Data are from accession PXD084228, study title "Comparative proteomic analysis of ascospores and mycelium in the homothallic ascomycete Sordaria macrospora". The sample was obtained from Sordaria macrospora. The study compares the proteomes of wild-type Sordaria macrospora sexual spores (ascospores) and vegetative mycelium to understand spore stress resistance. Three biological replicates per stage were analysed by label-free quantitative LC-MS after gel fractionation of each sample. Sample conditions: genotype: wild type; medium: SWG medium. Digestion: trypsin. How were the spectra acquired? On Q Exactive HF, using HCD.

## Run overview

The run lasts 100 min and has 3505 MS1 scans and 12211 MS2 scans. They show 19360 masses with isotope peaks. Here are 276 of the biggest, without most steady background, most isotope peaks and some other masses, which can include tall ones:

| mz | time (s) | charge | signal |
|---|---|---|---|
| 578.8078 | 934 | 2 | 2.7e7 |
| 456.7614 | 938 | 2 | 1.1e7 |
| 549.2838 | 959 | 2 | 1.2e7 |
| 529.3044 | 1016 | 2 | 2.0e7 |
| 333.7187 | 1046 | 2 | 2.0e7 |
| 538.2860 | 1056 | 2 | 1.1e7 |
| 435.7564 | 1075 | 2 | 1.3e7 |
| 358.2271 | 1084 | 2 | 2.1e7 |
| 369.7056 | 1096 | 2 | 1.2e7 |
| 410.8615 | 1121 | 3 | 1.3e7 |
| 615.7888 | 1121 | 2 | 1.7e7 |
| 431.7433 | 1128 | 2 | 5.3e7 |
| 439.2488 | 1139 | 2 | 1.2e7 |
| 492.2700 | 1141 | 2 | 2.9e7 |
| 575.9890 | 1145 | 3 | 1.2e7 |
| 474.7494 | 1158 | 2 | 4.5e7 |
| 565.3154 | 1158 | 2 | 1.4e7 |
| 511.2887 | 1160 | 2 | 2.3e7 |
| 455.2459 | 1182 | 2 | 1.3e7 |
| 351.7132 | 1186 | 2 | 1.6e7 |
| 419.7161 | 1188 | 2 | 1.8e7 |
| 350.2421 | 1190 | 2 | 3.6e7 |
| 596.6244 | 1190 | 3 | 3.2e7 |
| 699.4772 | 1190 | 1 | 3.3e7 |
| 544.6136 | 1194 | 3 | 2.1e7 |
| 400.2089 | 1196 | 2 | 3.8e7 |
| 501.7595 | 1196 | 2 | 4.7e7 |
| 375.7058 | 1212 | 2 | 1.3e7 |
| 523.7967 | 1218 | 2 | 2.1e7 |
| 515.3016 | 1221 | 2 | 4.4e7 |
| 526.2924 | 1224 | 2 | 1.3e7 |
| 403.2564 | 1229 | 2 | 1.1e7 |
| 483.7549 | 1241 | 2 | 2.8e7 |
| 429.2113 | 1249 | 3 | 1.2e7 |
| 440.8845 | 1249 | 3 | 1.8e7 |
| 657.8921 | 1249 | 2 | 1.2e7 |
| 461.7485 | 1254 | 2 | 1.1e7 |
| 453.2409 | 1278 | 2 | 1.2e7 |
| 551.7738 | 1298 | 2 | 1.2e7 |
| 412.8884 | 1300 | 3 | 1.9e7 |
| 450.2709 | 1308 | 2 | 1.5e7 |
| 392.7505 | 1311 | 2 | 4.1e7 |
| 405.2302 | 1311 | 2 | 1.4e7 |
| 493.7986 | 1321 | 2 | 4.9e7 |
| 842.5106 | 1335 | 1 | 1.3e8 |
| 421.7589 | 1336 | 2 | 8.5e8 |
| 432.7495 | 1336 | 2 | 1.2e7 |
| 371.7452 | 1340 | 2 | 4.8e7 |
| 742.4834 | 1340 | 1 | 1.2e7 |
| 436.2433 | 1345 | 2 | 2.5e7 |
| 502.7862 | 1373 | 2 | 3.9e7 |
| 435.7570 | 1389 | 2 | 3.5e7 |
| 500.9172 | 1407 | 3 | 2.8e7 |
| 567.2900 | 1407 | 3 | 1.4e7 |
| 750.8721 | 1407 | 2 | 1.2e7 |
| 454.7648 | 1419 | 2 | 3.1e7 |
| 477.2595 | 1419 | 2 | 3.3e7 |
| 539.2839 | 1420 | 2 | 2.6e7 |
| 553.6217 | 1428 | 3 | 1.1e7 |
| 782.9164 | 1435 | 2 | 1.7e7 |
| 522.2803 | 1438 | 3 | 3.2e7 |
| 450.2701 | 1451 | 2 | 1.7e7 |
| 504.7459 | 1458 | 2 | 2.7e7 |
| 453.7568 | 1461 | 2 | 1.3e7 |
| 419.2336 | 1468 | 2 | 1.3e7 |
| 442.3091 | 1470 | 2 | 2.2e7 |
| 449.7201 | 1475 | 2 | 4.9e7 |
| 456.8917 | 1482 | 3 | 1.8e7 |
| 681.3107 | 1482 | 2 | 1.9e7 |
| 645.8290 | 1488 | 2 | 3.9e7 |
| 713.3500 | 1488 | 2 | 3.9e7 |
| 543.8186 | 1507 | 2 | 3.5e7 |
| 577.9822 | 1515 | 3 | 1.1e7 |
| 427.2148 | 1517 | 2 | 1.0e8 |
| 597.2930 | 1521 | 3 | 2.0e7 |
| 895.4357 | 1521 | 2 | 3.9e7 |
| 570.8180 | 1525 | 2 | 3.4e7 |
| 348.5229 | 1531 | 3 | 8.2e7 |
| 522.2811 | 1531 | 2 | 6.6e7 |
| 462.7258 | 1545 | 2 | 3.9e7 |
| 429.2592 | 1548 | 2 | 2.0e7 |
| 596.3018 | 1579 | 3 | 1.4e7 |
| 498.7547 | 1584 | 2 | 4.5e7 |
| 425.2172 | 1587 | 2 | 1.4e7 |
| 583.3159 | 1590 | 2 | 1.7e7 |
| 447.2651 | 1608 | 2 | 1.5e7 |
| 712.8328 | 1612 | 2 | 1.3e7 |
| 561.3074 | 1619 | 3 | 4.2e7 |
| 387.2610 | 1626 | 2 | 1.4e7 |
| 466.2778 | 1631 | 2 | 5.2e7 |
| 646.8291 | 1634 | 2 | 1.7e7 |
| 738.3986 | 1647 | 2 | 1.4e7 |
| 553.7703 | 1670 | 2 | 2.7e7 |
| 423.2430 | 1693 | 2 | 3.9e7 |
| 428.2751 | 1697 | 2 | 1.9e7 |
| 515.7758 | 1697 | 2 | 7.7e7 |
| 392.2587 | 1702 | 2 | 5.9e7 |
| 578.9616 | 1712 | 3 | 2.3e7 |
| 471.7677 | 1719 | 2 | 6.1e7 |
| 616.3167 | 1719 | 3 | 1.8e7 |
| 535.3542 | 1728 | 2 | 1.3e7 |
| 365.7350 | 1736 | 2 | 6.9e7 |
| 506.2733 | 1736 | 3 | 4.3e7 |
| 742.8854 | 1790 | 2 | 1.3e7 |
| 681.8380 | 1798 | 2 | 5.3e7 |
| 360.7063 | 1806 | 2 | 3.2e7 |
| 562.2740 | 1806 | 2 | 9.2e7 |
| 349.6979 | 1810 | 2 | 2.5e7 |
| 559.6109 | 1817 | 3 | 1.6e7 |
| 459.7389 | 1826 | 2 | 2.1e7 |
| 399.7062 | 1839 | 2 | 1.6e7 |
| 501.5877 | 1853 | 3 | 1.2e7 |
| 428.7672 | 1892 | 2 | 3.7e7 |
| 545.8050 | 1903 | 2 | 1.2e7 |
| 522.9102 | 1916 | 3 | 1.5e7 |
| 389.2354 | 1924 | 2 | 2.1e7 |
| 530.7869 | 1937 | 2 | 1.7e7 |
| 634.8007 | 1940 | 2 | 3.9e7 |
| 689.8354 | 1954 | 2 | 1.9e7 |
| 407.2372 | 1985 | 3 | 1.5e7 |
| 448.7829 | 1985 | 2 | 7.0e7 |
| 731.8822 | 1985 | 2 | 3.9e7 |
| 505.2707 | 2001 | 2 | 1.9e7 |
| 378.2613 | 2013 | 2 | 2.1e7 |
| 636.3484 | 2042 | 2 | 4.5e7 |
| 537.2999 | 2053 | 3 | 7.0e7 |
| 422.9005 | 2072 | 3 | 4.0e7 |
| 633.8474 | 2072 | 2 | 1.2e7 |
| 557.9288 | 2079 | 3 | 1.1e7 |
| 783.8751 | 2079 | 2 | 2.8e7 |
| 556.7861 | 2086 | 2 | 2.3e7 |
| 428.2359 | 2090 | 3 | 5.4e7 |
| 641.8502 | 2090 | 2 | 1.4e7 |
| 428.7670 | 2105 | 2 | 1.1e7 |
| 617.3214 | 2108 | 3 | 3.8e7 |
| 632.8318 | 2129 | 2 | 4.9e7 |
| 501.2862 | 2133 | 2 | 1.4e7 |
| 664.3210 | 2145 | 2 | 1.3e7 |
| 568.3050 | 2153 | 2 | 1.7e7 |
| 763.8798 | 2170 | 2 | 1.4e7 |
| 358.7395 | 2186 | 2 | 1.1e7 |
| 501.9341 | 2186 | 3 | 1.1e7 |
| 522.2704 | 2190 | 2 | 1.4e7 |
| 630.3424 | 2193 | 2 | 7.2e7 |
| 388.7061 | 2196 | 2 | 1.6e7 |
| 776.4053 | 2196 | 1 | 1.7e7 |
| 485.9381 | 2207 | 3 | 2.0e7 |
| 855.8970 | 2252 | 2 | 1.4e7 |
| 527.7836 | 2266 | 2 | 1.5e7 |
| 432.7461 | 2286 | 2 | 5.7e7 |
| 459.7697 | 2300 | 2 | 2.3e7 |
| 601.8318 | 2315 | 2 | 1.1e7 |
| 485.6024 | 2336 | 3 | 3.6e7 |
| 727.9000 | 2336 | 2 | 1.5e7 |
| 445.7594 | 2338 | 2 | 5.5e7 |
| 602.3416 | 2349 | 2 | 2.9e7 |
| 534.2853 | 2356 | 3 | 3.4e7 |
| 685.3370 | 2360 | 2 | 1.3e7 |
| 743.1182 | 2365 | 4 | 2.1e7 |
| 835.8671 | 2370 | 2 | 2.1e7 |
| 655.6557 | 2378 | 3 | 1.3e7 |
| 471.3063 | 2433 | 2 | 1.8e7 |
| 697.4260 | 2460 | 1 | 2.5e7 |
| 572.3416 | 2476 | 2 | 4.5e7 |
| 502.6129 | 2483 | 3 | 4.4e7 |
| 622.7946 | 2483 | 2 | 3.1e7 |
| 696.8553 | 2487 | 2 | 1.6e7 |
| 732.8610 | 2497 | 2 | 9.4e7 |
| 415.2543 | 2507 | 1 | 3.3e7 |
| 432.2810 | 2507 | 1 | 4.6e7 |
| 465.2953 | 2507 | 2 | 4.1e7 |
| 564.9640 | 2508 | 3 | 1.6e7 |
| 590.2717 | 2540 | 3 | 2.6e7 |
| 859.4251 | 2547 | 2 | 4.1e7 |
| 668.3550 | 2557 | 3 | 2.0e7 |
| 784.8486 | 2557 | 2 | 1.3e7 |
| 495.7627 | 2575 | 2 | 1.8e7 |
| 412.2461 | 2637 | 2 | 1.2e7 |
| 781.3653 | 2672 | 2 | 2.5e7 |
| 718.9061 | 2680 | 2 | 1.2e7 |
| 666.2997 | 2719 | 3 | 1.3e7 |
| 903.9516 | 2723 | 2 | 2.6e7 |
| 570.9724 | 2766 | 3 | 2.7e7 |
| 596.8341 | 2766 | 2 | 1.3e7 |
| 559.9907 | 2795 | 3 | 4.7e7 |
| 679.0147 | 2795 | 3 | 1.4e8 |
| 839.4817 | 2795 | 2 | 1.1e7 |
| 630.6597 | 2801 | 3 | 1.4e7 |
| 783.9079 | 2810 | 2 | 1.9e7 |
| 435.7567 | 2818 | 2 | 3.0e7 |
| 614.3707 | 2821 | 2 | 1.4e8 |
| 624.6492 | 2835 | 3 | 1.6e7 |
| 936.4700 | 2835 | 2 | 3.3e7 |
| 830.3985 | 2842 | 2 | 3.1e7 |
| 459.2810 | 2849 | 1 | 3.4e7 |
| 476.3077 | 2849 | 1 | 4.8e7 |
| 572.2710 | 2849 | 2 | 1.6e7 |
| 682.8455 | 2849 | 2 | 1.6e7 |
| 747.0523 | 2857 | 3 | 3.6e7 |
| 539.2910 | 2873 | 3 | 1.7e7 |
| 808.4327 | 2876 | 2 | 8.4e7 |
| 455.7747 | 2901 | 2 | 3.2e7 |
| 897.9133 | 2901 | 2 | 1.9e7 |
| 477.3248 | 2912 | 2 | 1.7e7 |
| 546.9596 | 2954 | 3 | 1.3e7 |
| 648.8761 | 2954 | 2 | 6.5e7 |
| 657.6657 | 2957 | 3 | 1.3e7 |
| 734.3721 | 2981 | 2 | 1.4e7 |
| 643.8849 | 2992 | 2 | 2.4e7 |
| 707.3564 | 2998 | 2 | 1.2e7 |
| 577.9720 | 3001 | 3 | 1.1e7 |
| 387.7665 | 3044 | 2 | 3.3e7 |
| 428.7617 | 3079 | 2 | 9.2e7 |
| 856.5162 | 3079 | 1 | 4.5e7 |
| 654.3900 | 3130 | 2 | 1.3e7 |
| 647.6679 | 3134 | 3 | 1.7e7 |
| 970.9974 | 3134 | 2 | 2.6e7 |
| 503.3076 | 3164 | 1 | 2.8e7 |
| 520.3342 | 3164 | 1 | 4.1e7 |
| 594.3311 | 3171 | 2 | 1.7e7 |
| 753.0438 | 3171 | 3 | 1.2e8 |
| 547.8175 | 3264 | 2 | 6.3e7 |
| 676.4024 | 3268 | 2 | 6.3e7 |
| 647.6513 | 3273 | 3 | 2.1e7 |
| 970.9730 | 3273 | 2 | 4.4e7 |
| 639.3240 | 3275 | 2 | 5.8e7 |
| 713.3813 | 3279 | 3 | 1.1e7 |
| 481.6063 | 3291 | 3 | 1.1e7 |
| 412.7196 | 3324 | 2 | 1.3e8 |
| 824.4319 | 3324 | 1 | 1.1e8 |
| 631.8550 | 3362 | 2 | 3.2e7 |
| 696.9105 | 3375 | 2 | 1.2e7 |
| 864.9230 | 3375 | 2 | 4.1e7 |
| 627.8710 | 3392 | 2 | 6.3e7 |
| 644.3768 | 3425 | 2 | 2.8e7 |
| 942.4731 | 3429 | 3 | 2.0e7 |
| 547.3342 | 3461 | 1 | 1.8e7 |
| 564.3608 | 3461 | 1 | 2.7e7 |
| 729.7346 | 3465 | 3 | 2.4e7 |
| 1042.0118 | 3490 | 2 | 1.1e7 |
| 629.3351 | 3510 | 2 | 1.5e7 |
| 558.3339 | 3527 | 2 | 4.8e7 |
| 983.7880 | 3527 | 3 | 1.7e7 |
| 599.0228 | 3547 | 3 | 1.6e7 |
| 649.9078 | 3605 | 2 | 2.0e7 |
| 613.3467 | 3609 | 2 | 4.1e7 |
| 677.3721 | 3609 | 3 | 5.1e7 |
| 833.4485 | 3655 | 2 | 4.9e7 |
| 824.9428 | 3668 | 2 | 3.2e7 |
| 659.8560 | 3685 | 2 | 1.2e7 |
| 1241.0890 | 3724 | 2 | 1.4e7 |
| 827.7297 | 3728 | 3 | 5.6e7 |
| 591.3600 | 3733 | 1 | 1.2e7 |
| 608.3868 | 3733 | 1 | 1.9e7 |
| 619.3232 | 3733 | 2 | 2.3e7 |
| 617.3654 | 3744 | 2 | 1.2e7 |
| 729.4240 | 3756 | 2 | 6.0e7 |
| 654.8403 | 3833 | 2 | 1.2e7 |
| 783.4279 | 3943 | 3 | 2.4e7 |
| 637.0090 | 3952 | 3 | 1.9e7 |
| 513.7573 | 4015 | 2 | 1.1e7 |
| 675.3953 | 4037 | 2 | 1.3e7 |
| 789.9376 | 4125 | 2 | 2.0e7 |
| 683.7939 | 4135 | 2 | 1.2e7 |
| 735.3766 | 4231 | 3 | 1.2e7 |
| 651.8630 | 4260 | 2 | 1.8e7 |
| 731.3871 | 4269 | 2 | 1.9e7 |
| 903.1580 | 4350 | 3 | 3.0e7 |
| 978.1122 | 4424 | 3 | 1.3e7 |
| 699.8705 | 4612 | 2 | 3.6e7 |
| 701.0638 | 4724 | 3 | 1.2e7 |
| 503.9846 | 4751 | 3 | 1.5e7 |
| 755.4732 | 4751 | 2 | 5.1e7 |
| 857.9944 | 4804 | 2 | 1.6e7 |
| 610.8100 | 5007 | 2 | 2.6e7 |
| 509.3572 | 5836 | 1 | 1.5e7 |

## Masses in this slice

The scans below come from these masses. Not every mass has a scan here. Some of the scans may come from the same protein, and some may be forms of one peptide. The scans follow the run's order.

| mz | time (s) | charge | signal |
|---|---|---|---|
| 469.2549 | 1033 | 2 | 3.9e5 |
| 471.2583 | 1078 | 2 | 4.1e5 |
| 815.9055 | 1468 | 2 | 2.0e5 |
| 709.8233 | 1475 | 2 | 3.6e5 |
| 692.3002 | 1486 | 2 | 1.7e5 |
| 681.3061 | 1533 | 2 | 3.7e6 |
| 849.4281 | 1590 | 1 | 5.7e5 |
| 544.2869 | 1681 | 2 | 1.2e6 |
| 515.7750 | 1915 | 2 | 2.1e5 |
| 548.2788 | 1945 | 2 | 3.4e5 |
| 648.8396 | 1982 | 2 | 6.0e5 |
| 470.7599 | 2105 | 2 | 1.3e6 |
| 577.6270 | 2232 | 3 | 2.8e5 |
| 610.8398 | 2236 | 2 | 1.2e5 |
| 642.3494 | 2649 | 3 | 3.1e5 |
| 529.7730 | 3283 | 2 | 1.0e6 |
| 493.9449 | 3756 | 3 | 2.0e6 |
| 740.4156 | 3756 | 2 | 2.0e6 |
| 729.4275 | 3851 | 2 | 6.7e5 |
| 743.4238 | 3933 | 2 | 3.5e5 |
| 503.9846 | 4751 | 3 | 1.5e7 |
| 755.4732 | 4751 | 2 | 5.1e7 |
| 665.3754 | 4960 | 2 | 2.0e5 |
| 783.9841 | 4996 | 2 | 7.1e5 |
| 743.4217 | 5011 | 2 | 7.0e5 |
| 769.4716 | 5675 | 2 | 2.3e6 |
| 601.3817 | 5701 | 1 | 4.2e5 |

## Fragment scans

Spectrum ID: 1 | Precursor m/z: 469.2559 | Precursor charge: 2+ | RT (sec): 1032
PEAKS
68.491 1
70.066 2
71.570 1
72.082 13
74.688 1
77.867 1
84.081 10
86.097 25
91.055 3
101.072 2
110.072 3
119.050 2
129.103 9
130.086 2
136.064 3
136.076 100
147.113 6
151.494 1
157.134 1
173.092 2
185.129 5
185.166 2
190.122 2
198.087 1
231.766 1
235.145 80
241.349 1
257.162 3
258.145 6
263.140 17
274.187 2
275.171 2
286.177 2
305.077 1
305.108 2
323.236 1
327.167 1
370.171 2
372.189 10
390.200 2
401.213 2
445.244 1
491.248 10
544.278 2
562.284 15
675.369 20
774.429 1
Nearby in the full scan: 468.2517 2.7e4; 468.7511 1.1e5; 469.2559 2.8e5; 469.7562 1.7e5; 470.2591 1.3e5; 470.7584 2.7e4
Rank 1: YVIATS[Formyl]QK [90%]
From: 60S ribosomal protein L6 (SMACR_04364, A0A8S9A6G8)
Fragment matches: 147.113 -> y1, 275.171 -> y2, 390.200 -> y3, 491.248 -> y4, 562.284 -> y5, 675.369 -> y6, 774.429 -> y7, 263.140 -> b2, 129.103 -> y1-H2O, 130.086 -> y1-NH3, 257.162 -> y2-H2O, 258.145 -> y2-NH3, 372.189 -> y3-H2O, 544.278 -> y5-H2O, 235.145 -> a2, 157.134 -> int. IA-CO, 173.092 -> int. AT, 185.129 -> int. IA, 286.177 -> int. IAT, 72.082 -> imm. V, 84.081 -> imm. K-NH3, 86.097 -> imm. L/I, 101.072 -> imm. Q, 136.076 -> imm. Y

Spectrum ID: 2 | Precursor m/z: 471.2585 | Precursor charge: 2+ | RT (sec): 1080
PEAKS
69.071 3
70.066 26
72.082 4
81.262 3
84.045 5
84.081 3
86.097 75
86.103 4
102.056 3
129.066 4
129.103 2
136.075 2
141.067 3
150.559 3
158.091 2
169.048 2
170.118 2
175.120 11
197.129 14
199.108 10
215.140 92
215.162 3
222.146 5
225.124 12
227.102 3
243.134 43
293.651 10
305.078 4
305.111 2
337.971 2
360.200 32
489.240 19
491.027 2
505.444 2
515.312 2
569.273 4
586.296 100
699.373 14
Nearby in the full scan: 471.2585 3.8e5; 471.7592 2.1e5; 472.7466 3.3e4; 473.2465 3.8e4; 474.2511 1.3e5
Rank 1: EIIPEGQR [99%]
From: Alpha-mannosidase (SMACR_00353, A0A8S8ZHH8)
Fragment matches: 175.120 -> y1, 360.200 -> y3, 489.240 -> y4, 586.296 -> y5, 293.651 -> y5^2+, 699.373 -> y6, 243.134 -> b2, 158.091 -> y1-NH3, 569.273 -> y5-NH3, 225.124 -> b2-H2O, 102.056 -> a1, 215.140 -> a2, 199.108 -> int. PE-CO, 227.102 -> int. PE, 70.066 -> imm. P, 84.045 -> imm. E-H2O, 86.097 -> imm. L/I

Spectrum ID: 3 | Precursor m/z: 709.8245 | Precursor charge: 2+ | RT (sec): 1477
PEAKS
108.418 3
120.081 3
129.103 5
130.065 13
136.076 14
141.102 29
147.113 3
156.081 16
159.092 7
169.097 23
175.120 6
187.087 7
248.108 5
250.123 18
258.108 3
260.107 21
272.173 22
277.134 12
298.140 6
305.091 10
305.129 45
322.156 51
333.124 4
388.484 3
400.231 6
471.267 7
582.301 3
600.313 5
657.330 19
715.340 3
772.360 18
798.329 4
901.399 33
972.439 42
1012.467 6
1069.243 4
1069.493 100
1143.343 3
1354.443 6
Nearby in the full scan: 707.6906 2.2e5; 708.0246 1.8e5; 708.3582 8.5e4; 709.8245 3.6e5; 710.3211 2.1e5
Rank 1: WYPAED[Carbamidomethyl]EAQPR [55%]; WYPAE[Carbamidomethyl]DEAQPR [10%]; WYPAEDE[Carbamidomethyl]AQPR [5%]
The site of the modification is ambiguous.
From: 60S ribosomal protein L6 (SMACR_04364, A0A8S9A6G8), if the peptide is right
Fragment matches under the best match: 175.120 -> y1, 272.173 -> y2, 400.231 -> y3, 471.267 -> y4, 600.313 -> y5, 772.360 -> y6, 901.399 -> y7, 972.439 -> y8, 1069.493 -> y9, 582.301 -> y5-H2O, 322.156 -> a2, 141.102 -> int. PA-CO, 169.097 -> int. PA, 298.140 -> int. PAE, 136.076 -> imm. Y, 159.092 -> imm. W

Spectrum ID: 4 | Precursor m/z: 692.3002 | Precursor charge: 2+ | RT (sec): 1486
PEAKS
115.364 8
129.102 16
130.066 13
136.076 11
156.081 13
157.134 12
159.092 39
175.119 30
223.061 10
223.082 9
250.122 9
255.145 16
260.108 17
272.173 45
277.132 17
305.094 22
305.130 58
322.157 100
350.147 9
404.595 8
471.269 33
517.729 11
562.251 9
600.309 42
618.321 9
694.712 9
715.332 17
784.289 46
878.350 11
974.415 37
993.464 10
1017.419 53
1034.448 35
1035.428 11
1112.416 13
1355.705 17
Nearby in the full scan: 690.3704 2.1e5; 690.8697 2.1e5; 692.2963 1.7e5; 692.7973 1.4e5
Rank 1: WYPAEDEAQPR plus a sodium ion in place of a proton (+21.982 Da), site not determined [90%]
From: 60S ribosomal protein L6 (SMACR_04364, A0A8S9A6G8)
Fragment matches: 175.119 -> y1, 272.173 -> y2, 471.269 -> y4, 600.309 -> y5, 715.332 -> y6, 1034.448 -> y9, 517.729 -> y9^2+, 350.147 -> b2, 784.289 -> b6, 1112.416 -> b9, 255.145 -> y2-NH3, 1017.419 -> y9-NH3, 322.157 -> a2, 136.076 -> imm. Y, 159.092 -> imm. W

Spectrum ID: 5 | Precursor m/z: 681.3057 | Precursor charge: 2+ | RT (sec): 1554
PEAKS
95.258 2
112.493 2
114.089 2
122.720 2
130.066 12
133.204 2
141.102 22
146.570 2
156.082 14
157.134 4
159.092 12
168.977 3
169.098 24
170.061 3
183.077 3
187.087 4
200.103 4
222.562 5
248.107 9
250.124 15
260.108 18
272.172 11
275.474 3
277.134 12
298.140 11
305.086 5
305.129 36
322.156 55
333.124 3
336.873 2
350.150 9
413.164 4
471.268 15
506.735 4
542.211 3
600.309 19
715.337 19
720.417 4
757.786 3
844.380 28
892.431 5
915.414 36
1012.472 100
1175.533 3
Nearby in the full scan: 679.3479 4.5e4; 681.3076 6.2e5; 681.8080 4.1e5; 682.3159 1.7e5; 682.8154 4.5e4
Compared with scan 4, the neutral mass is about 21.99 Da lighter. Shared peaks include scan 4's b2, y2, y4, y5 and y6. Moved by the same mass, divided by the ion's charge: scan 4's y9 to 1012.472, y9^2+ to 506.735.
Rank 1: WYPAEDEAQPR [90%]
From: 60S ribosomal protein L6 (SMACR_04364, A0A8S9A6G8)
Fragment matches: 272.172 -> y2, 471.268 -> y4, 600.309 -> y5, 715.337 -> y6, 844.380 -> y7, 915.414 -> y8, 1012.472 -> y9, 506.735 -> y9^2+, 1175.533 -> y10, 350.150 -> b2, 322.156 -> a2, 141.102 -> int. PA-CO, 169.098 -> int. PA, 200.103 -> int. AQ, 298.140 -> int. PAE, 413.164 -> int. PAED, 542.211 -> int. PAEDE, 159.092 -> imm. W

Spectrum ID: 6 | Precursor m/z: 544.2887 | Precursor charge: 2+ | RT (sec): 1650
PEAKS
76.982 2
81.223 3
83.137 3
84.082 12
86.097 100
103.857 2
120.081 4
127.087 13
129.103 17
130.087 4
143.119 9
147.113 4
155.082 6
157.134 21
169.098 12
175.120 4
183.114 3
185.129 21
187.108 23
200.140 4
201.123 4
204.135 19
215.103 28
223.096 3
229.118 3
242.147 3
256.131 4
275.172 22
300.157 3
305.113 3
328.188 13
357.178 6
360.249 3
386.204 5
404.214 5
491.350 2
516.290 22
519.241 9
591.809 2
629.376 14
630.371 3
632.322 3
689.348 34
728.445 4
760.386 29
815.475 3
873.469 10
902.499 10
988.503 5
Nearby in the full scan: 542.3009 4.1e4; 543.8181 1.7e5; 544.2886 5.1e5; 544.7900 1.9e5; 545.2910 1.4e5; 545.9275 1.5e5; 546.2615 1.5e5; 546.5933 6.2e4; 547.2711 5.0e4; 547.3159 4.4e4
Rank 1: VDLAGIDE[Carbamidomethyl]AK [70%]
From: 60S ribosomal protein L6 (SMACR_04364, A0A8S9A6G8), if the peptide is right
Fragment matches: 147.113 -> y1, 404.214 -> y3, 519.241 -> y4, 632.322 -> y5, 689.348 -> y6, 760.386 -> y7, 873.469 -> y8, 988.503 -> y9, 215.103 -> b2, 328.188 -> b3, 129.103 -> y1-H2O, 130.087 -> y1-NH3, 200.140 -> y2-H2O, 201.123 -> y2-NH3, 386.204 -> y3-H2O, 187.108 -> a2, 157.134 -> int. LA-CO, 185.129 -> int. LA, 229.118 -> int. DL, 300.157 -> int. DLA, 357.178 -> int. DLAG, 84.082 -> imm. K-NH3, 86.097 -> imm. L/I

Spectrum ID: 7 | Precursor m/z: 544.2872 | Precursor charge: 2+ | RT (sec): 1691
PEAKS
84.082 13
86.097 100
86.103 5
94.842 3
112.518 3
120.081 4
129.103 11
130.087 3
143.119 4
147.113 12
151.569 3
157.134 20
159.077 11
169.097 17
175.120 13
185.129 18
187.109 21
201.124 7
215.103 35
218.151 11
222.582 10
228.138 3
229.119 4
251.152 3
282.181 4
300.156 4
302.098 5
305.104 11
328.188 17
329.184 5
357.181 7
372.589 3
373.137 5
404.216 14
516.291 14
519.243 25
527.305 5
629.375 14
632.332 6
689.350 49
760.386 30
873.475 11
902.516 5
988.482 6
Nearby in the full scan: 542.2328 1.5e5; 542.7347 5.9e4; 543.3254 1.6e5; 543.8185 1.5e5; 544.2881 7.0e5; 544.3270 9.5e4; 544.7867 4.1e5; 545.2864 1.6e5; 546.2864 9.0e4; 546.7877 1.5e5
Rank 1: VDLAGIDE[Carbamidomethyl]AK [55%]; VDLAGID[Carbamidomethyl]EAK [20%]
The site of the modification is ambiguous.
From: 60S ribosomal protein L6 (SMACR_04364, A0A8S9A6G8), if the peptide is right
Fragment matches under the best match: 147.113 -> y1, 218.151 -> y2, 404.216 -> y3, 519.243 -> y4, 632.332 -> y5, 689.350 -> y6, 760.386 -> y7, 873.475 -> y8, 215.103 -> b2, 328.188 -> b3, 129.103 -> y1-H2O, 130.087 -> y1-NH3, 201.124 -> y2-NH3, 187.109 -> a2, 157.134 -> int. LA-CO, 185.129 -> int. LA, 229.119 -> int. DL, 300.156 -> int. DLA, 302.098 -> int. DE[Carbamidomethyl], 357.181 -> int. DLAG, 373.137 -> int. DE[Carbamidomethyl]A, 84.082 -> imm. K-NH3, 86.097 -> imm. L/I

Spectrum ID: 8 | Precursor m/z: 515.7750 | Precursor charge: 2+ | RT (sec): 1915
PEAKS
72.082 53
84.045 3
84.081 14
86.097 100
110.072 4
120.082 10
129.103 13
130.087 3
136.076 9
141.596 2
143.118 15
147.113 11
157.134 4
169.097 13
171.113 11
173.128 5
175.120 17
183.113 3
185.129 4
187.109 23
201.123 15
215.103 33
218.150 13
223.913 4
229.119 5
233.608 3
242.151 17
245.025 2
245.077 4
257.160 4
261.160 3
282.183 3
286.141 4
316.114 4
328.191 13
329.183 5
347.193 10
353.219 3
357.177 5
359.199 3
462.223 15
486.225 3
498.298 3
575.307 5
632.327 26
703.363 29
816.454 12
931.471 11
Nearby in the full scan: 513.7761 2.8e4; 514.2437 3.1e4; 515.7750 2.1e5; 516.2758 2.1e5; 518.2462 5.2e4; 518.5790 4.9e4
Rank 1: VDLAGIDEAK [99%]
From: 60S ribosomal protein L6 (SMACR_04364, A0A8S9A6G8)
Fragment matches: 147.113 -> y1, 218.150 -> y2, 347.193 -> y3, 462.223 -> y4, 575.307 -> y5, 632.327 -> y6, 703.363 -> y7, 816.454 -> y8, 931.471 -> y9, 215.103 -> b2, 328.191 -> b3, 129.103 -> y1-H2O, 130.087 -> y1-NH3, 201.123 -> y2-NH3, 329.183 -> y3-H2O, 187.109 -> a2, 143.118 -> int. GI-CO, 157.134 -> int. LA-CO, 171.113 -> int. GI, 185.129 -> int. LA, 229.119 -> int. DL, 242.151 -> int. LAG, 245.077 -> int. DE, 286.141 -> int. GID, 316.114 -> int. DEA, 357.177 -> int. DLAG, 72.082 -> imm. V, 84.045 -> imm. E-H2O, 84.081 -> imm. K-NH3, 86.097 -> imm. L/I

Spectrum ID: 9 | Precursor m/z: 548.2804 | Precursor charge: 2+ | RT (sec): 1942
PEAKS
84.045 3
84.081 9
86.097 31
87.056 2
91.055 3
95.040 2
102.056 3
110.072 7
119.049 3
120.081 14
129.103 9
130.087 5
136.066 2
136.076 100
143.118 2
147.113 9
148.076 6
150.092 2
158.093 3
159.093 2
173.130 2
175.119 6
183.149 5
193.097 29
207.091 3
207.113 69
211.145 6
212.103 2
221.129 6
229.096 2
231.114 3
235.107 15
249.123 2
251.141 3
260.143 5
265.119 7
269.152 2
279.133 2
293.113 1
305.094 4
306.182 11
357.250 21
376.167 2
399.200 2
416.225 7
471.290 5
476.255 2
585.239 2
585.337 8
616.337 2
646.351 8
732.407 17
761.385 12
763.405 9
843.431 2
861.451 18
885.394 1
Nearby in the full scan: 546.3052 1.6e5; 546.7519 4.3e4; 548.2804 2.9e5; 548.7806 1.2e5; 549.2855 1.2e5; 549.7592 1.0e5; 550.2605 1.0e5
Rank 1: AYEFNNPLK [99%]
From: Alpha-mannosidase (SMACR_00353, A0A8S8ZHH8)
Fragment matches: 147.113 -> y1, 357.250 -> y3, 471.290 -> y4, 585.337 -> y5, 732.407 -> y6, 861.451 -> y7, 235.107 -> b2, 129.103 -> y1-H2O, 130.087 -> y1-NH3, 843.431 -> y7-H2O, 207.113 -> a2, 183.149 -> int. PL-CO, 211.145 -> int. PL, 212.103 -> int. NP, 229.096 -> int. NN, 265.119 -> int. YE-CO, 293.113 -> int. YE, 84.045 -> imm. E-H2O, 84.081 -> imm. K-NH3, 86.097 -> imm. L/I, 87.056 -> imm. N, 102.056 -> imm. E, 120.081 -> imm. F, 136.076 -> imm. Y

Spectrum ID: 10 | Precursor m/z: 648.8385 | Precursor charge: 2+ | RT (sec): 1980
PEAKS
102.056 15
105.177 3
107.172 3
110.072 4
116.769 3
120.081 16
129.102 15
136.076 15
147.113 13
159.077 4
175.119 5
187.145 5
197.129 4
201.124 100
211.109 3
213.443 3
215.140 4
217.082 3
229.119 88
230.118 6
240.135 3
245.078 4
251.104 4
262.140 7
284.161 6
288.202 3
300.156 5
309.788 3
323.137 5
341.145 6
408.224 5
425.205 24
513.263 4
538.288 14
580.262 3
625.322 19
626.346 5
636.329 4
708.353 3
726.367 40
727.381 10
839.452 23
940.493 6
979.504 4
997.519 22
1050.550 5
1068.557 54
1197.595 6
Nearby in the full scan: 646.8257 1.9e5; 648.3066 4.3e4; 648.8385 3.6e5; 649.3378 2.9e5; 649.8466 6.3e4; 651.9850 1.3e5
Rank 1: VEAGTITSLYDK [99%]
From: Alpha-mannosidase (SMACR_00353, A0A8S8ZHH8)
Fragment matches: 147.113 -> y1, 262.140 -> y2, 425.205 -> y3, 538.288 -> y4, 625.322 -> y5, 726.367 -> y6, 839.452 -> y7, 940.493 -> y8, 997.519 -> y9, 1068.557 -> y10, 1197.595 -> y11, 229.119 -> b2, 300.156 -> b3, 129.102 -> y1-H2O, 708.353 -> y6-H2O, 979.504 -> y9-H2O, 1050.550 -> y10-H2O, 211.109 -> b2-H2O, 201.124 -> a2, 159.077 -> int. GT, 187.145 -> int. TI-CO, 197.129 -> int. TI-H2O, 215.140 -> int. TI, 102.056 -> imm. E, 136.076 -> imm. Y

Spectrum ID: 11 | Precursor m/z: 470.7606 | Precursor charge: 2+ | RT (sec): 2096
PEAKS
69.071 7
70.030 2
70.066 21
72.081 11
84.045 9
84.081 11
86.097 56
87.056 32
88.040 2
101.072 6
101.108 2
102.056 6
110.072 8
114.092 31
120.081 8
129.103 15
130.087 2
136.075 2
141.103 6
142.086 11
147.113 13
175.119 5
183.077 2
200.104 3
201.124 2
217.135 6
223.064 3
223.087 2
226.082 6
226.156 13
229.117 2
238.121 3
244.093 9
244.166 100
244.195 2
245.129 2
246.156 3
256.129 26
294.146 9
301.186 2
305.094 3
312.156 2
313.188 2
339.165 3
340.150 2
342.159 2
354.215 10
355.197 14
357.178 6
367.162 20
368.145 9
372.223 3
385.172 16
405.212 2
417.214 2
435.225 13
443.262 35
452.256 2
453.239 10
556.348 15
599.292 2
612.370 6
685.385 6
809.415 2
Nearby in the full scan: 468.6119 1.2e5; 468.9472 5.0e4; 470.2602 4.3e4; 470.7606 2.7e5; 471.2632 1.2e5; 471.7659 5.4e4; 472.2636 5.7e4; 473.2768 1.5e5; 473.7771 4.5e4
Rank 1: [Formyl]-INEIAQPK [85%]
From: 60S ribosomal protein L6 (SMACR_04364, A0A8S9A6G8)
Fragment matches: 147.113 -> y1, 244.166 -> y2, 372.223 -> y3, 443.262 -> y4, 556.348 -> y5, 685.385 -> y6, 142.086 -> b1, 256.129 -> b2, 385.172 -> b3, 129.103 -> y1-H2O, 130.087 -> y1-NH3, 226.156 -> y2-H2O, 354.215 -> y3-H2O, 355.197 -> y3-NH3, 238.121 -> b2-H2O, 367.162 -> b3-H2O, 368.145 -> b3-NH3, 114.092 -> a1, 357.178 -> a3, 200.104 -> int. AQ, 226.082 -> int. NE-H2O, 244.093 -> int. NE, 313.188 -> int. IAQ, 70.066 -> imm. P, 84.045 -> imm. E-H2O, 84.081 -> imm. K-NH3, 86.097 -> imm. L/I, 87.056 -> imm. N, 101.072 -> imm. Q, 101.108 -> imm. K, 102.056 -> imm. E

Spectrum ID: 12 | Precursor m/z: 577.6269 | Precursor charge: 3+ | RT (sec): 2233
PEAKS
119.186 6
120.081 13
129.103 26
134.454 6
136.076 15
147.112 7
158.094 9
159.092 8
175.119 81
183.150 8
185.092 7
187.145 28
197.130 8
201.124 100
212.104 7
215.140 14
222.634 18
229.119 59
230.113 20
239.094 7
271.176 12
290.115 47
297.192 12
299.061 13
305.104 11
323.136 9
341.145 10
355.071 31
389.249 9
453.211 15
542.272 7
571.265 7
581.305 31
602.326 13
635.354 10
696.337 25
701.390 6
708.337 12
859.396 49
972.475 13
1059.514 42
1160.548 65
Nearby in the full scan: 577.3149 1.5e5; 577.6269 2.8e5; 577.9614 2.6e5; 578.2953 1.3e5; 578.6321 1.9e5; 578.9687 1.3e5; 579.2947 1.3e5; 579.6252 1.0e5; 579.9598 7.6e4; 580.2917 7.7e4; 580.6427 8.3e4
Relative to scan 10, the neutral mass is about 434.20 Da heavier. Shared peaks include that scan's b2. Moved by the same mass: that scan's y1 to 581.305 (y4 here), y2 to 696.337 (y5 here), y3 to 859.396 (y6 here), y4 to 972.475 (y7 here), y5 to 1059.514 (y8 here).
Rank 1: VEAGTITSLYDKYDR [99%]
From: Alpha-mannosidase (SMACR_00353, A0A8S8ZHH8)
Fragment matches: 175.119 -> y1, 453.211 -> y3, 581.305 -> y4, 696.337 -> y5, 859.396 -> y6, 972.475 -> y7, 1059.514 -> y8, 1160.548 -> y9, 229.119 -> b2, 158.094 -> y1-NH3, 201.124 -> a2, 187.145 -> int. TI-CO, 197.130 -> int. TI-H2O, 212.104 -> int. AGT-H2O, 215.140 -> int. TI, 230.113 -> int. AGT, 136.076 -> imm. Y

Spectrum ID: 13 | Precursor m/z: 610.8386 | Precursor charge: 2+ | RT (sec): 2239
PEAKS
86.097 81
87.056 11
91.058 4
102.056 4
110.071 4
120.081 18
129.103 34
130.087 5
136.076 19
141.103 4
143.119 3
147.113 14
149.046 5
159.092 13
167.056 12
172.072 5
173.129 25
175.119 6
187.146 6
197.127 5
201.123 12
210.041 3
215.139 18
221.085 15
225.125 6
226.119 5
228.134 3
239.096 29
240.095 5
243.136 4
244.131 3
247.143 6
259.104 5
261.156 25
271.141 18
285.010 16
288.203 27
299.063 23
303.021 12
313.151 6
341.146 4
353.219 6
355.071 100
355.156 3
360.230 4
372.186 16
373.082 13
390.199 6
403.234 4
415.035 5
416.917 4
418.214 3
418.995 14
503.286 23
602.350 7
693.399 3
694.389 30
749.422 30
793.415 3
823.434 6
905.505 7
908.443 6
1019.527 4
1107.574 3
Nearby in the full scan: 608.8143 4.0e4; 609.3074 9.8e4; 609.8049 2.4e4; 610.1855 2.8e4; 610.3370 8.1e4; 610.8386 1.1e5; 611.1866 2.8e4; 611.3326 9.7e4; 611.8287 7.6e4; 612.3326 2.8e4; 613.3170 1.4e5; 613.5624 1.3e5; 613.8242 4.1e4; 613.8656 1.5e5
Rank 1: LSNGVFVLENK as its M+1 isotope [70%]; LSN[Deamidated]GVFVLENK [30%]
A deamidated peptide is hard to tell from a heavier isotope of the unmodified one.
From: Alpha-mannosidase (SMACR_00353, A0A8S8ZHH8)
Fragment matches under the best match: 147.113 -> y1, 261.156 -> y2, 390.199 -> y3, 503.286 -> y4, 602.350 -> y5, 749.422 -> y6, 905.505 -> y8, 201.123 -> b2, 372.186 -> b4, 129.103 -> y1-H2O, 130.087 -> y1-NH3, 244.131 -> y2-NH3, 355.156 -> b4-NH3, 173.129 -> a2, 259.104 -> int. SNG, 271.141 -> int. NGV, 360.230 -> int. FVL, 403.234 -> int. GVFV, 86.097 -> imm. L/I, 87.056 -> imm. N, 102.056 -> imm. E, 120.081 -> imm. F

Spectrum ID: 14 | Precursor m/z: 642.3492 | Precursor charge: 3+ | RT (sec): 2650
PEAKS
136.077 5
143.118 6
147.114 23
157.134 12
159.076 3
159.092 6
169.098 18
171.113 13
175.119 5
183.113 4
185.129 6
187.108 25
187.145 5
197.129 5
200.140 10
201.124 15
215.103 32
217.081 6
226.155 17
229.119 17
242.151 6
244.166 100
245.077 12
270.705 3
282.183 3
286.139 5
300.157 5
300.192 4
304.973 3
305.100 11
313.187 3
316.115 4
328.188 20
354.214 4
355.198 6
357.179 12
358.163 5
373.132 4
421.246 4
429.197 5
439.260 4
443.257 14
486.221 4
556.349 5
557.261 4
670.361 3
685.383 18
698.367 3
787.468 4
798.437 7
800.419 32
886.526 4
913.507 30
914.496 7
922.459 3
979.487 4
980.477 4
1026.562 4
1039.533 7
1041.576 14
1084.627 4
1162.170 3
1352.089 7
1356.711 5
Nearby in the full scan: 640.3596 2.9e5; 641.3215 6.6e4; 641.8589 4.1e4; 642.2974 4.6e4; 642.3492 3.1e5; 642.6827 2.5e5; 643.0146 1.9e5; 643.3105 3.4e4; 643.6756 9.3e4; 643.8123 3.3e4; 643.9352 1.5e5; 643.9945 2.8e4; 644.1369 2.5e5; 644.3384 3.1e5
Relative to scan 8, the neutral mass is about 894.49 Da heavier. Recurring here: that scan's b2, b3 and y1. Shifted by that mass: that scan's y4 to 1356.711 (y12 here).
Rank 1: VDLAGIDEAKIN[Deamidated]EIAQPK [99%]
From: 60S ribosomal protein L6 (SMACR_04364, A0A8S9A6G8)
Fragment matches: 147.114 -> y1, 244.166 -> y2, 443.257 -> y4, 556.349 -> y5, 685.383 -> y6, 800.419 -> y7, 913.507 -> y8, 1356.711 -> y12, 215.103 -> b2, 328.188 -> b3, 226.155 -> y2-H2O, 354.214 -> y3-H2O, 355.198 -> y3-NH3, 187.108 -> a2, 300.192 -> a3, 143.118 -> int. GI-CO, 157.134 -> int. LA-CO, 171.113 -> int. GI, 185.129 -> int. LA, 200.140 -> int. AK, 201.124 -> int. DL-CO, 217.081 -> int. DE-CO, 229.119 -> int. DL, 242.151 -> int. LAG, 245.077 -> int. DE, 286.139 -> int. GID, 300.157 -> int. DLA, 313.187 -> int. IAQ, 316.115 -> int. DEA, 357.179 -> int. DLAG, 358.163 -> int. IDE, 429.197 -> int. IDEA

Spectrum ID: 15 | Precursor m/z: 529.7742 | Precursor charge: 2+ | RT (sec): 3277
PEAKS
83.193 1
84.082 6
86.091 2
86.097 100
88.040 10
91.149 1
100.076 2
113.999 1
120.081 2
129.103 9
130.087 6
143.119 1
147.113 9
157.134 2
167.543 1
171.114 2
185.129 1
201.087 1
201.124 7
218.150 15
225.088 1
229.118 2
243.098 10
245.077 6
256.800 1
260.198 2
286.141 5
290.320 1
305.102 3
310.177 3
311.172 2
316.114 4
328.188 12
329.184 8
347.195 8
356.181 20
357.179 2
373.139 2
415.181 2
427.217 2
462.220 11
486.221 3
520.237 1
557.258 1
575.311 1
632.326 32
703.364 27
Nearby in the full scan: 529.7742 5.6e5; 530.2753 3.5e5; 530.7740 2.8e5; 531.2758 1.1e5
Against scan 8, this peptide measures about 28.00 Da heavier. The peaks in common include scan 8's y1, y2, y3, y4, y6 and y7. Moved by the same mass: that scan's b2 to 243.098, b3 to 356.181.
Rank 1: [Formyl]-VDLAGIDEAK [85%]
From: 60S ribosomal protein L6 (SMACR_04364, A0A8S9A6G8)
Fragment matches: 147.113 -> y1, 218.150 -> y2, 347.195 -> y3, 462.220 -> y4, 632.326 -> y6, 703.364 -> y7, 243.098 -> b2, 356.181 -> b3, 427.217 -> b4, 129.103 -> y1-H2O, 130.087 -> y1-NH3, 201.124 -> y2-NH3, 329.184 -> y3-H2O, 225.088 -> b2-H2O, 100.076 -> a1, 328.188 -> a3, 143.119 -> int. GI-CO, 157.134 -> int. LA-CO, 171.114 -> int. GI, 185.129 -> int. LA, 201.087 -> int. EA, 229.118 -> int. DL, 245.077 -> int. DE, 286.141 -> int. GID, 316.114 -> int. DEA, 357.179 -> int. DLAG, 415.181 -> int. GIDE, 84.082 -> imm. K-NH3, 86.097 -> imm. L/I, 88.040 -> imm. D

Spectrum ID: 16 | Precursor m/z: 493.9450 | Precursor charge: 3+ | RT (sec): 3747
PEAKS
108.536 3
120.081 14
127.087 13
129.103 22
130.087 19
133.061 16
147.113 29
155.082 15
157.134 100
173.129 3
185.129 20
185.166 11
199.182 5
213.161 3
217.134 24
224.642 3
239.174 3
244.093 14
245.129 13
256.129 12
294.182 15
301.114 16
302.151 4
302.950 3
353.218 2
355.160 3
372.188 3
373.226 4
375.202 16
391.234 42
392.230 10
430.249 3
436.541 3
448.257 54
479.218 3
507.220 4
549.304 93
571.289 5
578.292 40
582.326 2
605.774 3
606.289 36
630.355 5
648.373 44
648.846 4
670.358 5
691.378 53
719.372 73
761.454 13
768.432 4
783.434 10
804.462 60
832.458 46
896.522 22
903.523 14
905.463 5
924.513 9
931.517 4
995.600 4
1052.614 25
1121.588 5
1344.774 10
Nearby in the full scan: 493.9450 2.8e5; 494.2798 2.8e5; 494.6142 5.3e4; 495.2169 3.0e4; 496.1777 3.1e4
Rank 1: ALDQGVLLVTGPFK with a sodium ion in place of a proton (+21.982 Da); the site is not settled [90%]
From: 60S ribosomal protein L6 (SMACR_04364, A0A8S9A6G8)
Fragment matches: 147.113 -> y1, 294.182 -> y2, 391.234 -> y3, 448.257 -> y4, 549.304 -> y5, 648.373 -> y6, 761.454 -> y7, 185.129 -> b2, 507.220 -> b5, 606.289 -> b6, 719.372 -> b7, 832.458 -> b8, 931.517 -> b9, 129.103 -> y1-H2O, 130.087 -> y1-NH3, 373.226 -> y3-H2O, 430.249 -> y4-H2O, 630.355 -> y6-H2O, 157.134 -> a2, 578.292 -> a6, 691.378 -> a7, 804.462 -> a8, 127.087 -> int. GP-CO, 155.082 -> int. GP, 185.166 -> int. VL-CO, 213.161 -> int. VL, 217.134 -> int. PF-CO, 245.129 -> int. PF, 256.129 -> int. TGP, 302.151 -> int. GPF, 120.081 -> imm. F

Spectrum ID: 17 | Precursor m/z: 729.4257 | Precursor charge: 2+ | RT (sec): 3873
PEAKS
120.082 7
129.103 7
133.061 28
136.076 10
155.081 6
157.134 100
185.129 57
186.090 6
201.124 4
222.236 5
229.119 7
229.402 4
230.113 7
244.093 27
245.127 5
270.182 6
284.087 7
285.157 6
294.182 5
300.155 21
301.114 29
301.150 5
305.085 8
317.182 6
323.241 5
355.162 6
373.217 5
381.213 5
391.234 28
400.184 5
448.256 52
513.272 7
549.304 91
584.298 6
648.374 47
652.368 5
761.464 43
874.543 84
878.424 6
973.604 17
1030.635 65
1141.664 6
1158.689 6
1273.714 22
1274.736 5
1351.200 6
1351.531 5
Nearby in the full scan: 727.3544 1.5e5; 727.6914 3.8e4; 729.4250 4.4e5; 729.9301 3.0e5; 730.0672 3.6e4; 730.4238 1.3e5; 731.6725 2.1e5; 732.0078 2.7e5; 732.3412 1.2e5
Against scan 16, the neutral mass is about 21.98 Da lighter. The peaks in common include that scan's b2, y2, y3, y4, y5, y6 and y7. Shifted by that mass: scan 16's b6 to 584.298.
Rank 1: ALDQGVLLVTGPFK [99%]
From: 60S ribosomal protein L6 (SMACR_04364, A0A8S9A6G8)
Fragment matches: 294.182 -> y2, 391.234 -> y3, 448.256 -> y4, 549.304 -> y5, 648.374 -> y6, 761.464 -> y7, 874.543 -> y8, 973.604 -> y9, 1030.635 -> y10, 1158.689 -> y11, 1273.714 -> y12, 185.129 -> b2, 300.155 -> b3, 584.298 -> b6, 129.103 -> y1-H2O, 1141.664 -> y11-NH3, 157.134 -> a2, 155.081 -> int. GP, 201.124 -> int. VT, 229.119 -> int. LD, 244.093 -> int. DQ, 245.127 -> int. PF, 270.182 -> int. GVL, 285.157 -> int. QGV, 301.114 -> int. DQG, 400.184 -> int. DQGV, 120.082 -> imm. F

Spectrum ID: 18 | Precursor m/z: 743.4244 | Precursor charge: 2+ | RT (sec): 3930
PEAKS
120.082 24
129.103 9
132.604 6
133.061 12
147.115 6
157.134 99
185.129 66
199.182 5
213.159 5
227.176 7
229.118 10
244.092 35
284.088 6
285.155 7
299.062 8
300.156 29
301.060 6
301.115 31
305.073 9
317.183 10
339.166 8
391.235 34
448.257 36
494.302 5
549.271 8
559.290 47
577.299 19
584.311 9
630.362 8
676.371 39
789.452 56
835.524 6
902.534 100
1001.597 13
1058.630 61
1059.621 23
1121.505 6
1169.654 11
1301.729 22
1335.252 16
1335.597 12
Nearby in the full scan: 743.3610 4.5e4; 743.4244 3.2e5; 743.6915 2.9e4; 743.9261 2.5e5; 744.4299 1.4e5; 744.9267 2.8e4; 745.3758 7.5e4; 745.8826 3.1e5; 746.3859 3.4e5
Relative to scan 17, this peptide measures about 28.00 Da heavier. Shared peaks include that scan's b2, b3, b6, y3 and y4. Shifted by that mass: scan 17's y5 to 577.299, y6 to 676.371, y7 to 789.452, y8 to 902.534, y9 to 1001.597.
Rank 1: ALDQGVLLVT[Formyl]GPFK [90%]
From: 60S ribosomal protein L6 (SMACR_04364, A0A8S9A6G8)
Fragment matches: 147.115 -> y1, 391.235 -> y3, 448.257 -> y4, 577.299 -> y5, 676.371 -> y6, 789.452 -> y7, 902.534 -> y8, 1001.597 -> y9, 1058.630 -> y10, 1301.729 -> y12, 185.129 -> b2, 300.156 -> b3, 584.311 -> b6, 129.103 -> y1-H2O, 559.290 -> y5-H2O, 1169.654 -> y11-NH3, 157.134 -> a2, 199.182 -> int. LL-CO, 213.159 -> int. VL, 227.176 -> int. LL, 229.118 -> int. LD, 244.092 -> int. DQ, 285.155 -> int. QGV, 301.115 -> int. DQG, 120.082 -> imm. F

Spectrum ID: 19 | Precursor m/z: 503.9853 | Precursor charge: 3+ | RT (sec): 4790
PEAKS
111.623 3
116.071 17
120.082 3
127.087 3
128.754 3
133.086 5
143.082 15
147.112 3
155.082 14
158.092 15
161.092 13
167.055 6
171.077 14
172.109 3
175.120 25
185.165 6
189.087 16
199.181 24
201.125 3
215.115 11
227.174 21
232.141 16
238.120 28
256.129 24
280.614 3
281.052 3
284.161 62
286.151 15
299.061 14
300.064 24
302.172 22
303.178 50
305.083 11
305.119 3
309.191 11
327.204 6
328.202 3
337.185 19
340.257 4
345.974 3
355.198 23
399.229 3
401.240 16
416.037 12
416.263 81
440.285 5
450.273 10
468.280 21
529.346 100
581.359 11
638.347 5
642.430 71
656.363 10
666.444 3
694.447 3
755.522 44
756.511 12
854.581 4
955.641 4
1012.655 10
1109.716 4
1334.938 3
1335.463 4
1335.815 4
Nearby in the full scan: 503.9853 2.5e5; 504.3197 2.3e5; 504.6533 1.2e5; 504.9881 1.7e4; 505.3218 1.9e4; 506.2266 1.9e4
Rank 1: STLVPGTVLILLAGR [99%]
From: 60S ribosomal protein L6 (SMACR_04364, A0A8S9A6G8)
Fragment matches: 175.120 -> y1, 232.141 -> y2, 303.178 -> y3, 416.263 -> y4, 529.346 -> y5, 642.430 -> y6, 755.522 -> y7, 854.581 -> y8, 955.641 -> y9, 1012.655 -> y10, 1109.716 -> y11, 189.087 -> b2, 302.172 -> b3, 401.240 -> b4, 656.363 -> b7, 1335.815 -> b14, 158.092 -> y1-NH3, 215.115 -> y2-NH3, 286.151 -> y3-NH3, 399.229 -> y4-NH3, 171.077 -> b2-H2O, 284.161 -> b3-H2O, 638.347 -> b7-H2O, 161.092 -> a2, 127.087 -> int. PG-CO, 155.082 -> int. PG, 199.181 -> int. LI-CO, 201.125 -> int. TV, 227.174 -> int. LI, 238.120 -> int. PGT-H2O, 256.129 -> int. PGT, 340.257 -> int. LIL, 355.198 -> int. VPGT, 468.280 -> int. PGTVL

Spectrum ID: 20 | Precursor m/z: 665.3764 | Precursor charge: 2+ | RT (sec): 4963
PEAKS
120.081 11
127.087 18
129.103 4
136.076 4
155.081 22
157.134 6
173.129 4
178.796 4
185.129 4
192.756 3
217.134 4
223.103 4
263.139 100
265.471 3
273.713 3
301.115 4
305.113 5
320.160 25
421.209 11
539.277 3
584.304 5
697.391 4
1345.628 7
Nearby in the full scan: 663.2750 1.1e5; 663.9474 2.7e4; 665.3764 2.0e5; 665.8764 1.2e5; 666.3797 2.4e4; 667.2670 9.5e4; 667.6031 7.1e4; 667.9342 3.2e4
Relative to scan 17, this peptide measures about 128.10 Da lighter. The peaks in common include scan 17's b2 and b6. Moved by the same mass: scan 17's y3 to 263.139 (y2 here), y4 to 320.160 (y3 here), y5 to 421.209 (y4 here).
Rank 1: ALDQGVLLVTGPF [99%]
From: 60S ribosomal protein L6 (SMACR_04364, A0A8S9A6G8)
Fragment matches: 263.139 -> y2, 320.160 -> y3, 421.209 -> y4, 185.129 -> b2, 584.304 -> b6, 697.391 -> b7, 157.134 -> a2, 127.087 -> int. GP-CO, 155.081 -> int. GP, 301.115 -> int. DQG, 120.081 -> imm. F

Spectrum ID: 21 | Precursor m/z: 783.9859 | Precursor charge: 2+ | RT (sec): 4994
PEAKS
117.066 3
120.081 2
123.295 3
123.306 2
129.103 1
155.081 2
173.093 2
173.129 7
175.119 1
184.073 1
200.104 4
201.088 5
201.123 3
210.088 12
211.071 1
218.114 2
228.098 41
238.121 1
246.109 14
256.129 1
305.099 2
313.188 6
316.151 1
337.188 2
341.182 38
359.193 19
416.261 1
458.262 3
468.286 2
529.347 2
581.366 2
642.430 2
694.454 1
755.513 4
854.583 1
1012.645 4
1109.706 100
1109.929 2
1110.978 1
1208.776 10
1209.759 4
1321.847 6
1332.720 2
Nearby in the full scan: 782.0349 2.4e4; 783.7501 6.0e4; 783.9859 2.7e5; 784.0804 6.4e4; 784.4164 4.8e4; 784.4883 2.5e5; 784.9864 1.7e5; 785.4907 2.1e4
Against scan 19, the neutral mass is about 57.02 Da heavier. Shared peaks include that scan's y1, y4, y5, y6, y7, y8, y10 and y11. Moved by the same mass: that scan's b2 to 246.109, b3 to 359.193, b4 to 458.262.
Rank 1: [Carbamidomethyl]-STLVPGTVLILLAGR [70%]
From: 60S ribosomal protein L6 (SMACR_04364, A0A8S9A6G8), if the peptide is right
Fragment matches: 175.119 -> y1, 416.261 -> y4, 529.347 -> y5, 642.430 -> y6, 755.513 -> y7, 854.583 -> y8, 1012.645 -> y10, 1109.706 -> y11, 1208.776 -> y12, 1321.847 -> y13, 246.109 -> b2, 359.193 -> b3, 458.262 -> b4, 228.098 -> b2-H2O, 341.182 -> b3-H2O, 117.066 -> a1, 218.114 -> a2, 155.081 -> int. PG, 173.129 -> int. TV-CO, 201.123 -> int. TV, 238.121 -> int. PGT-H2O, 256.129 -> int. PGT, 581.366 -> int. PGTVLI

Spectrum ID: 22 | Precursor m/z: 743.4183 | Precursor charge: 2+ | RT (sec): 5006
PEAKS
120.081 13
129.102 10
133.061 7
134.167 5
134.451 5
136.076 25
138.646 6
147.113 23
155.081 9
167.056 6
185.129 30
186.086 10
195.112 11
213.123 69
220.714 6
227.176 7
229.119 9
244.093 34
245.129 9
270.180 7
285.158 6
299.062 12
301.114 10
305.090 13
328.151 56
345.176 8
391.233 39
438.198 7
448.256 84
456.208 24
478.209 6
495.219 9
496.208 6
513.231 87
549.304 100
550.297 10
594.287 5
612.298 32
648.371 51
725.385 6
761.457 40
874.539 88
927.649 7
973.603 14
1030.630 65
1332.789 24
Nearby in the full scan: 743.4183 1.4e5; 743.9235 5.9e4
Same precursor as scan 18, but 18 min later. A modification may sit on another residue here, which would move the fragments between the two sites. Shared peaks include that scan's y1, y3 and y4.
Rank 1: [Formyl]-ALDQGVLLVTGPFK [75%]
From: 60S ribosomal protein L6 (SMACR_04364, A0A8S9A6G8), if the peptide is right
Fragment matches: 147.113 -> y1, 391.233 -> y3, 448.256 -> y4, 549.304 -> y5, 648.371 -> y6, 761.457 -> y7, 874.539 -> y8, 973.603 -> y9, 1030.630 -> y10, 213.123 -> b2, 328.151 -> b3, 456.208 -> b4, 513.231 -> b5, 612.298 -> b6, 725.385 -> b7, 129.102 -> y1-H2O, 195.112 -> b2-H2O, 438.198 -> b4-H2O, 495.219 -> b5-H2O, 496.208 -> b5-NH3, 594.287 -> b6-H2O, 185.129 -> a2, 155.081 -> int. GP, 186.086 -> int. QG, 227.176 -> int. LL, 229.119 -> int. LD, 244.093 -> int. DQ, 245.129 -> int. PF, 270.180 -> int. GVL, 285.158 -> int. QGV, 301.114 -> int. DQG, 120.081 -> imm. F

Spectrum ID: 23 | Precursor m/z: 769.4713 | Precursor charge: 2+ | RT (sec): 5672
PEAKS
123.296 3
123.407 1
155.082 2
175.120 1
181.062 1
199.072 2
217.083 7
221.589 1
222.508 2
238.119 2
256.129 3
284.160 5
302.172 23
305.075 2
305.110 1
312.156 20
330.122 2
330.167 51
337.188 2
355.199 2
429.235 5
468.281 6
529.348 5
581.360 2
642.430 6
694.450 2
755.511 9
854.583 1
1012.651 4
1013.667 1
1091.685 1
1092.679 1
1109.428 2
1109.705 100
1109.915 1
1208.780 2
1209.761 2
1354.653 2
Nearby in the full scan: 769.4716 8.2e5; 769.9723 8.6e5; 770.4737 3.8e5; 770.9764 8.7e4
Compared with scan 19, this peptide measures about 27.99 Da heavier. Shared peaks include scan 19's y1, y5, y6, y7, y8, y10 and y11. Shifted by that mass: scan 19's b2 to 217.083, b3 to 330.167, b4 to 429.235.
Rank 1: [Formyl]-STLVPGTVLILLAGR [80%]; S[Formyl]TLVPGTVLILLAGR [5%]
The site of the modification is ambiguous.
From: 60S ribosomal protein L6 (SMACR_04364, A0A8S9A6G8)
Fragment matches under the best match: 175.120 -> y1, 529.348 -> y5, 642.430 -> y6, 755.511 -> y7, 854.583 -> y8, 1012.651 -> y10, 1109.705 -> y11, 1208.780 -> y12, 217.083 -> b2, 330.167 -> b3, 429.235 -> b4, 1091.685 -> y11-H2O, 1092.679 -> y11-NH3, 199.072 -> b2-H2O, 312.156 -> b3-H2O, 302.172 -> a3, 155.082 -> int. PG, 238.119 -> int. PGT-H2O, 256.129 -> int. PGT, 355.199 -> int. VPGT, 468.281 -> int. PGTVL

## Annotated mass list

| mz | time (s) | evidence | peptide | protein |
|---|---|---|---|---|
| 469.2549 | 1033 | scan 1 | YVIATS[Formyl]QK | 60S ribosomal protein L6 (A0A8S9A6G8) |
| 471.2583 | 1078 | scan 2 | EIIPEGQR | Alpha-mannosidase (A0A8S8ZHH8) |
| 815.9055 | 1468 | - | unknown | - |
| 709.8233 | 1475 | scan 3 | WYPAED[Carbamidomethyl]EAQPR (uncertain) | 60S ribosomal protein L6 (A0A8S9A6G8), if the peptide is right |
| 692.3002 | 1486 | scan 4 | WYPAEDEAQPR, carrying a sodium ion in place of a proton (+21.982 Da) at an undetermined site | 60S ribosomal protein L6 (A0A8S9A6G8) |
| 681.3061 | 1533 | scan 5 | WYPAEDEAQPR | 60S ribosomal protein L6 (A0A8S9A6G8) |
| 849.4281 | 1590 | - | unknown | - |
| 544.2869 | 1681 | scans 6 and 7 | VDLAGIDE[Carbamidomethyl]AK (uncertain) | 60S ribosomal protein L6 (A0A8S9A6G8), if the peptide is right |
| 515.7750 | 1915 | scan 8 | VDLAGIDEAK | 60S ribosomal protein L6 (A0A8S9A6G8) |
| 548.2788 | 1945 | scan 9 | AYEFNNPLK | Alpha-mannosidase (A0A8S8ZHH8) |
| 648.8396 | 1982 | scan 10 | VEAGTITSLYDK | Alpha-mannosidase (A0A8S8ZHH8) |
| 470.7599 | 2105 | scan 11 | [Formyl]-INEIAQPK | 60S ribosomal protein L6 (A0A8S9A6G8) |
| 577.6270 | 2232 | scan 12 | VEAGTITSLYDKYDR | Alpha-mannosidase (A0A8S8ZHH8) |
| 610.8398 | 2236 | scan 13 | LSNGVFVLENK as its M+1 isotope (uncertain) | Alpha-mannosidase (A0A8S8ZHH8) |
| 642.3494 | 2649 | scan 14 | VDLAGIDEAKIN[Deamidated]EIAQPK | 60S ribosomal protein L6 (A0A8S9A6G8) |
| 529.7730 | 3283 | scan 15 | [Formyl]-VDLAGIDEAK | 60S ribosomal protein L6 (A0A8S9A6G8) |
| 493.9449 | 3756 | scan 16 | ALDQGVLLVTGPFK plus a sodium ion in place of a proton (+21.982 Da), site not determined | 60S ribosomal protein L6 (A0A8S9A6G8) |
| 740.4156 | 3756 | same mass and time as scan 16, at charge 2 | ALDQGVLLVTGPFK with a sodium ion in place of a proton (+21.982 Da) (unlocalised) | 60S ribosomal protein L6 (A0A8S9A6G8) |
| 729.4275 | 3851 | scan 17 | ALDQGVLLVTGPFK | 60S ribosomal protein L6 (A0A8S9A6G8) |
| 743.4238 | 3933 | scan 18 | ALDQGVLLVT[Formyl]GPFK | 60S ribosomal protein L6 (A0A8S9A6G8) |
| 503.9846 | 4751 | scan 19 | STLVPGTVLILLAGR | 60S ribosomal protein L6 (A0A8S9A6G8) |
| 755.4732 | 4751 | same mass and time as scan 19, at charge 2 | STLVPGTVLILLAGR | 60S ribosomal protein L6 (A0A8S9A6G8) |
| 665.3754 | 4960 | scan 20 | ALDQGVLLVTGPF | 60S ribosomal protein L6 (A0A8S9A6G8) |
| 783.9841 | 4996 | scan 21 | [Carbamidomethyl]-STLVPGTVLILLAGR (uncertain) | 60S ribosomal protein L6 (A0A8S9A6G8), if the peptide is right |
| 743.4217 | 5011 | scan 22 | [Formyl]-ALDQGVLLVTGPFK (uncertain) | 60S ribosomal protein L6 (A0A8S9A6G8), if the peptide is right |
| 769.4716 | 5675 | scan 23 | [Formyl]-STLVPGTVLILLAGR (site uncertain) | 60S ribosomal protein L6 (A0A8S9A6G8) |
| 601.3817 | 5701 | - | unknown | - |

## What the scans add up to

- Scans 1, 4, 5, 8, 11, 14, 15, 16, 17, 18, 19, 20 and 23: 8 peptides of 60S ribosomal protein L6 (SMACR_04364, A0A8S9A6G8). These scans cover residues 29-39, 52-66, 77-90 and 103-128 of its 202 residues. Scans 3, 6, 7, 21 and 22 may belong here too.
- Scans 2, 9, 10, 12 and 13: 5 peptides of Alpha-mannosidase (SMACR_00353, A0A8S8ZHH8). These scans cover residues 715-725, 731-745, 747-754 and 957-965 of its 1089 residues.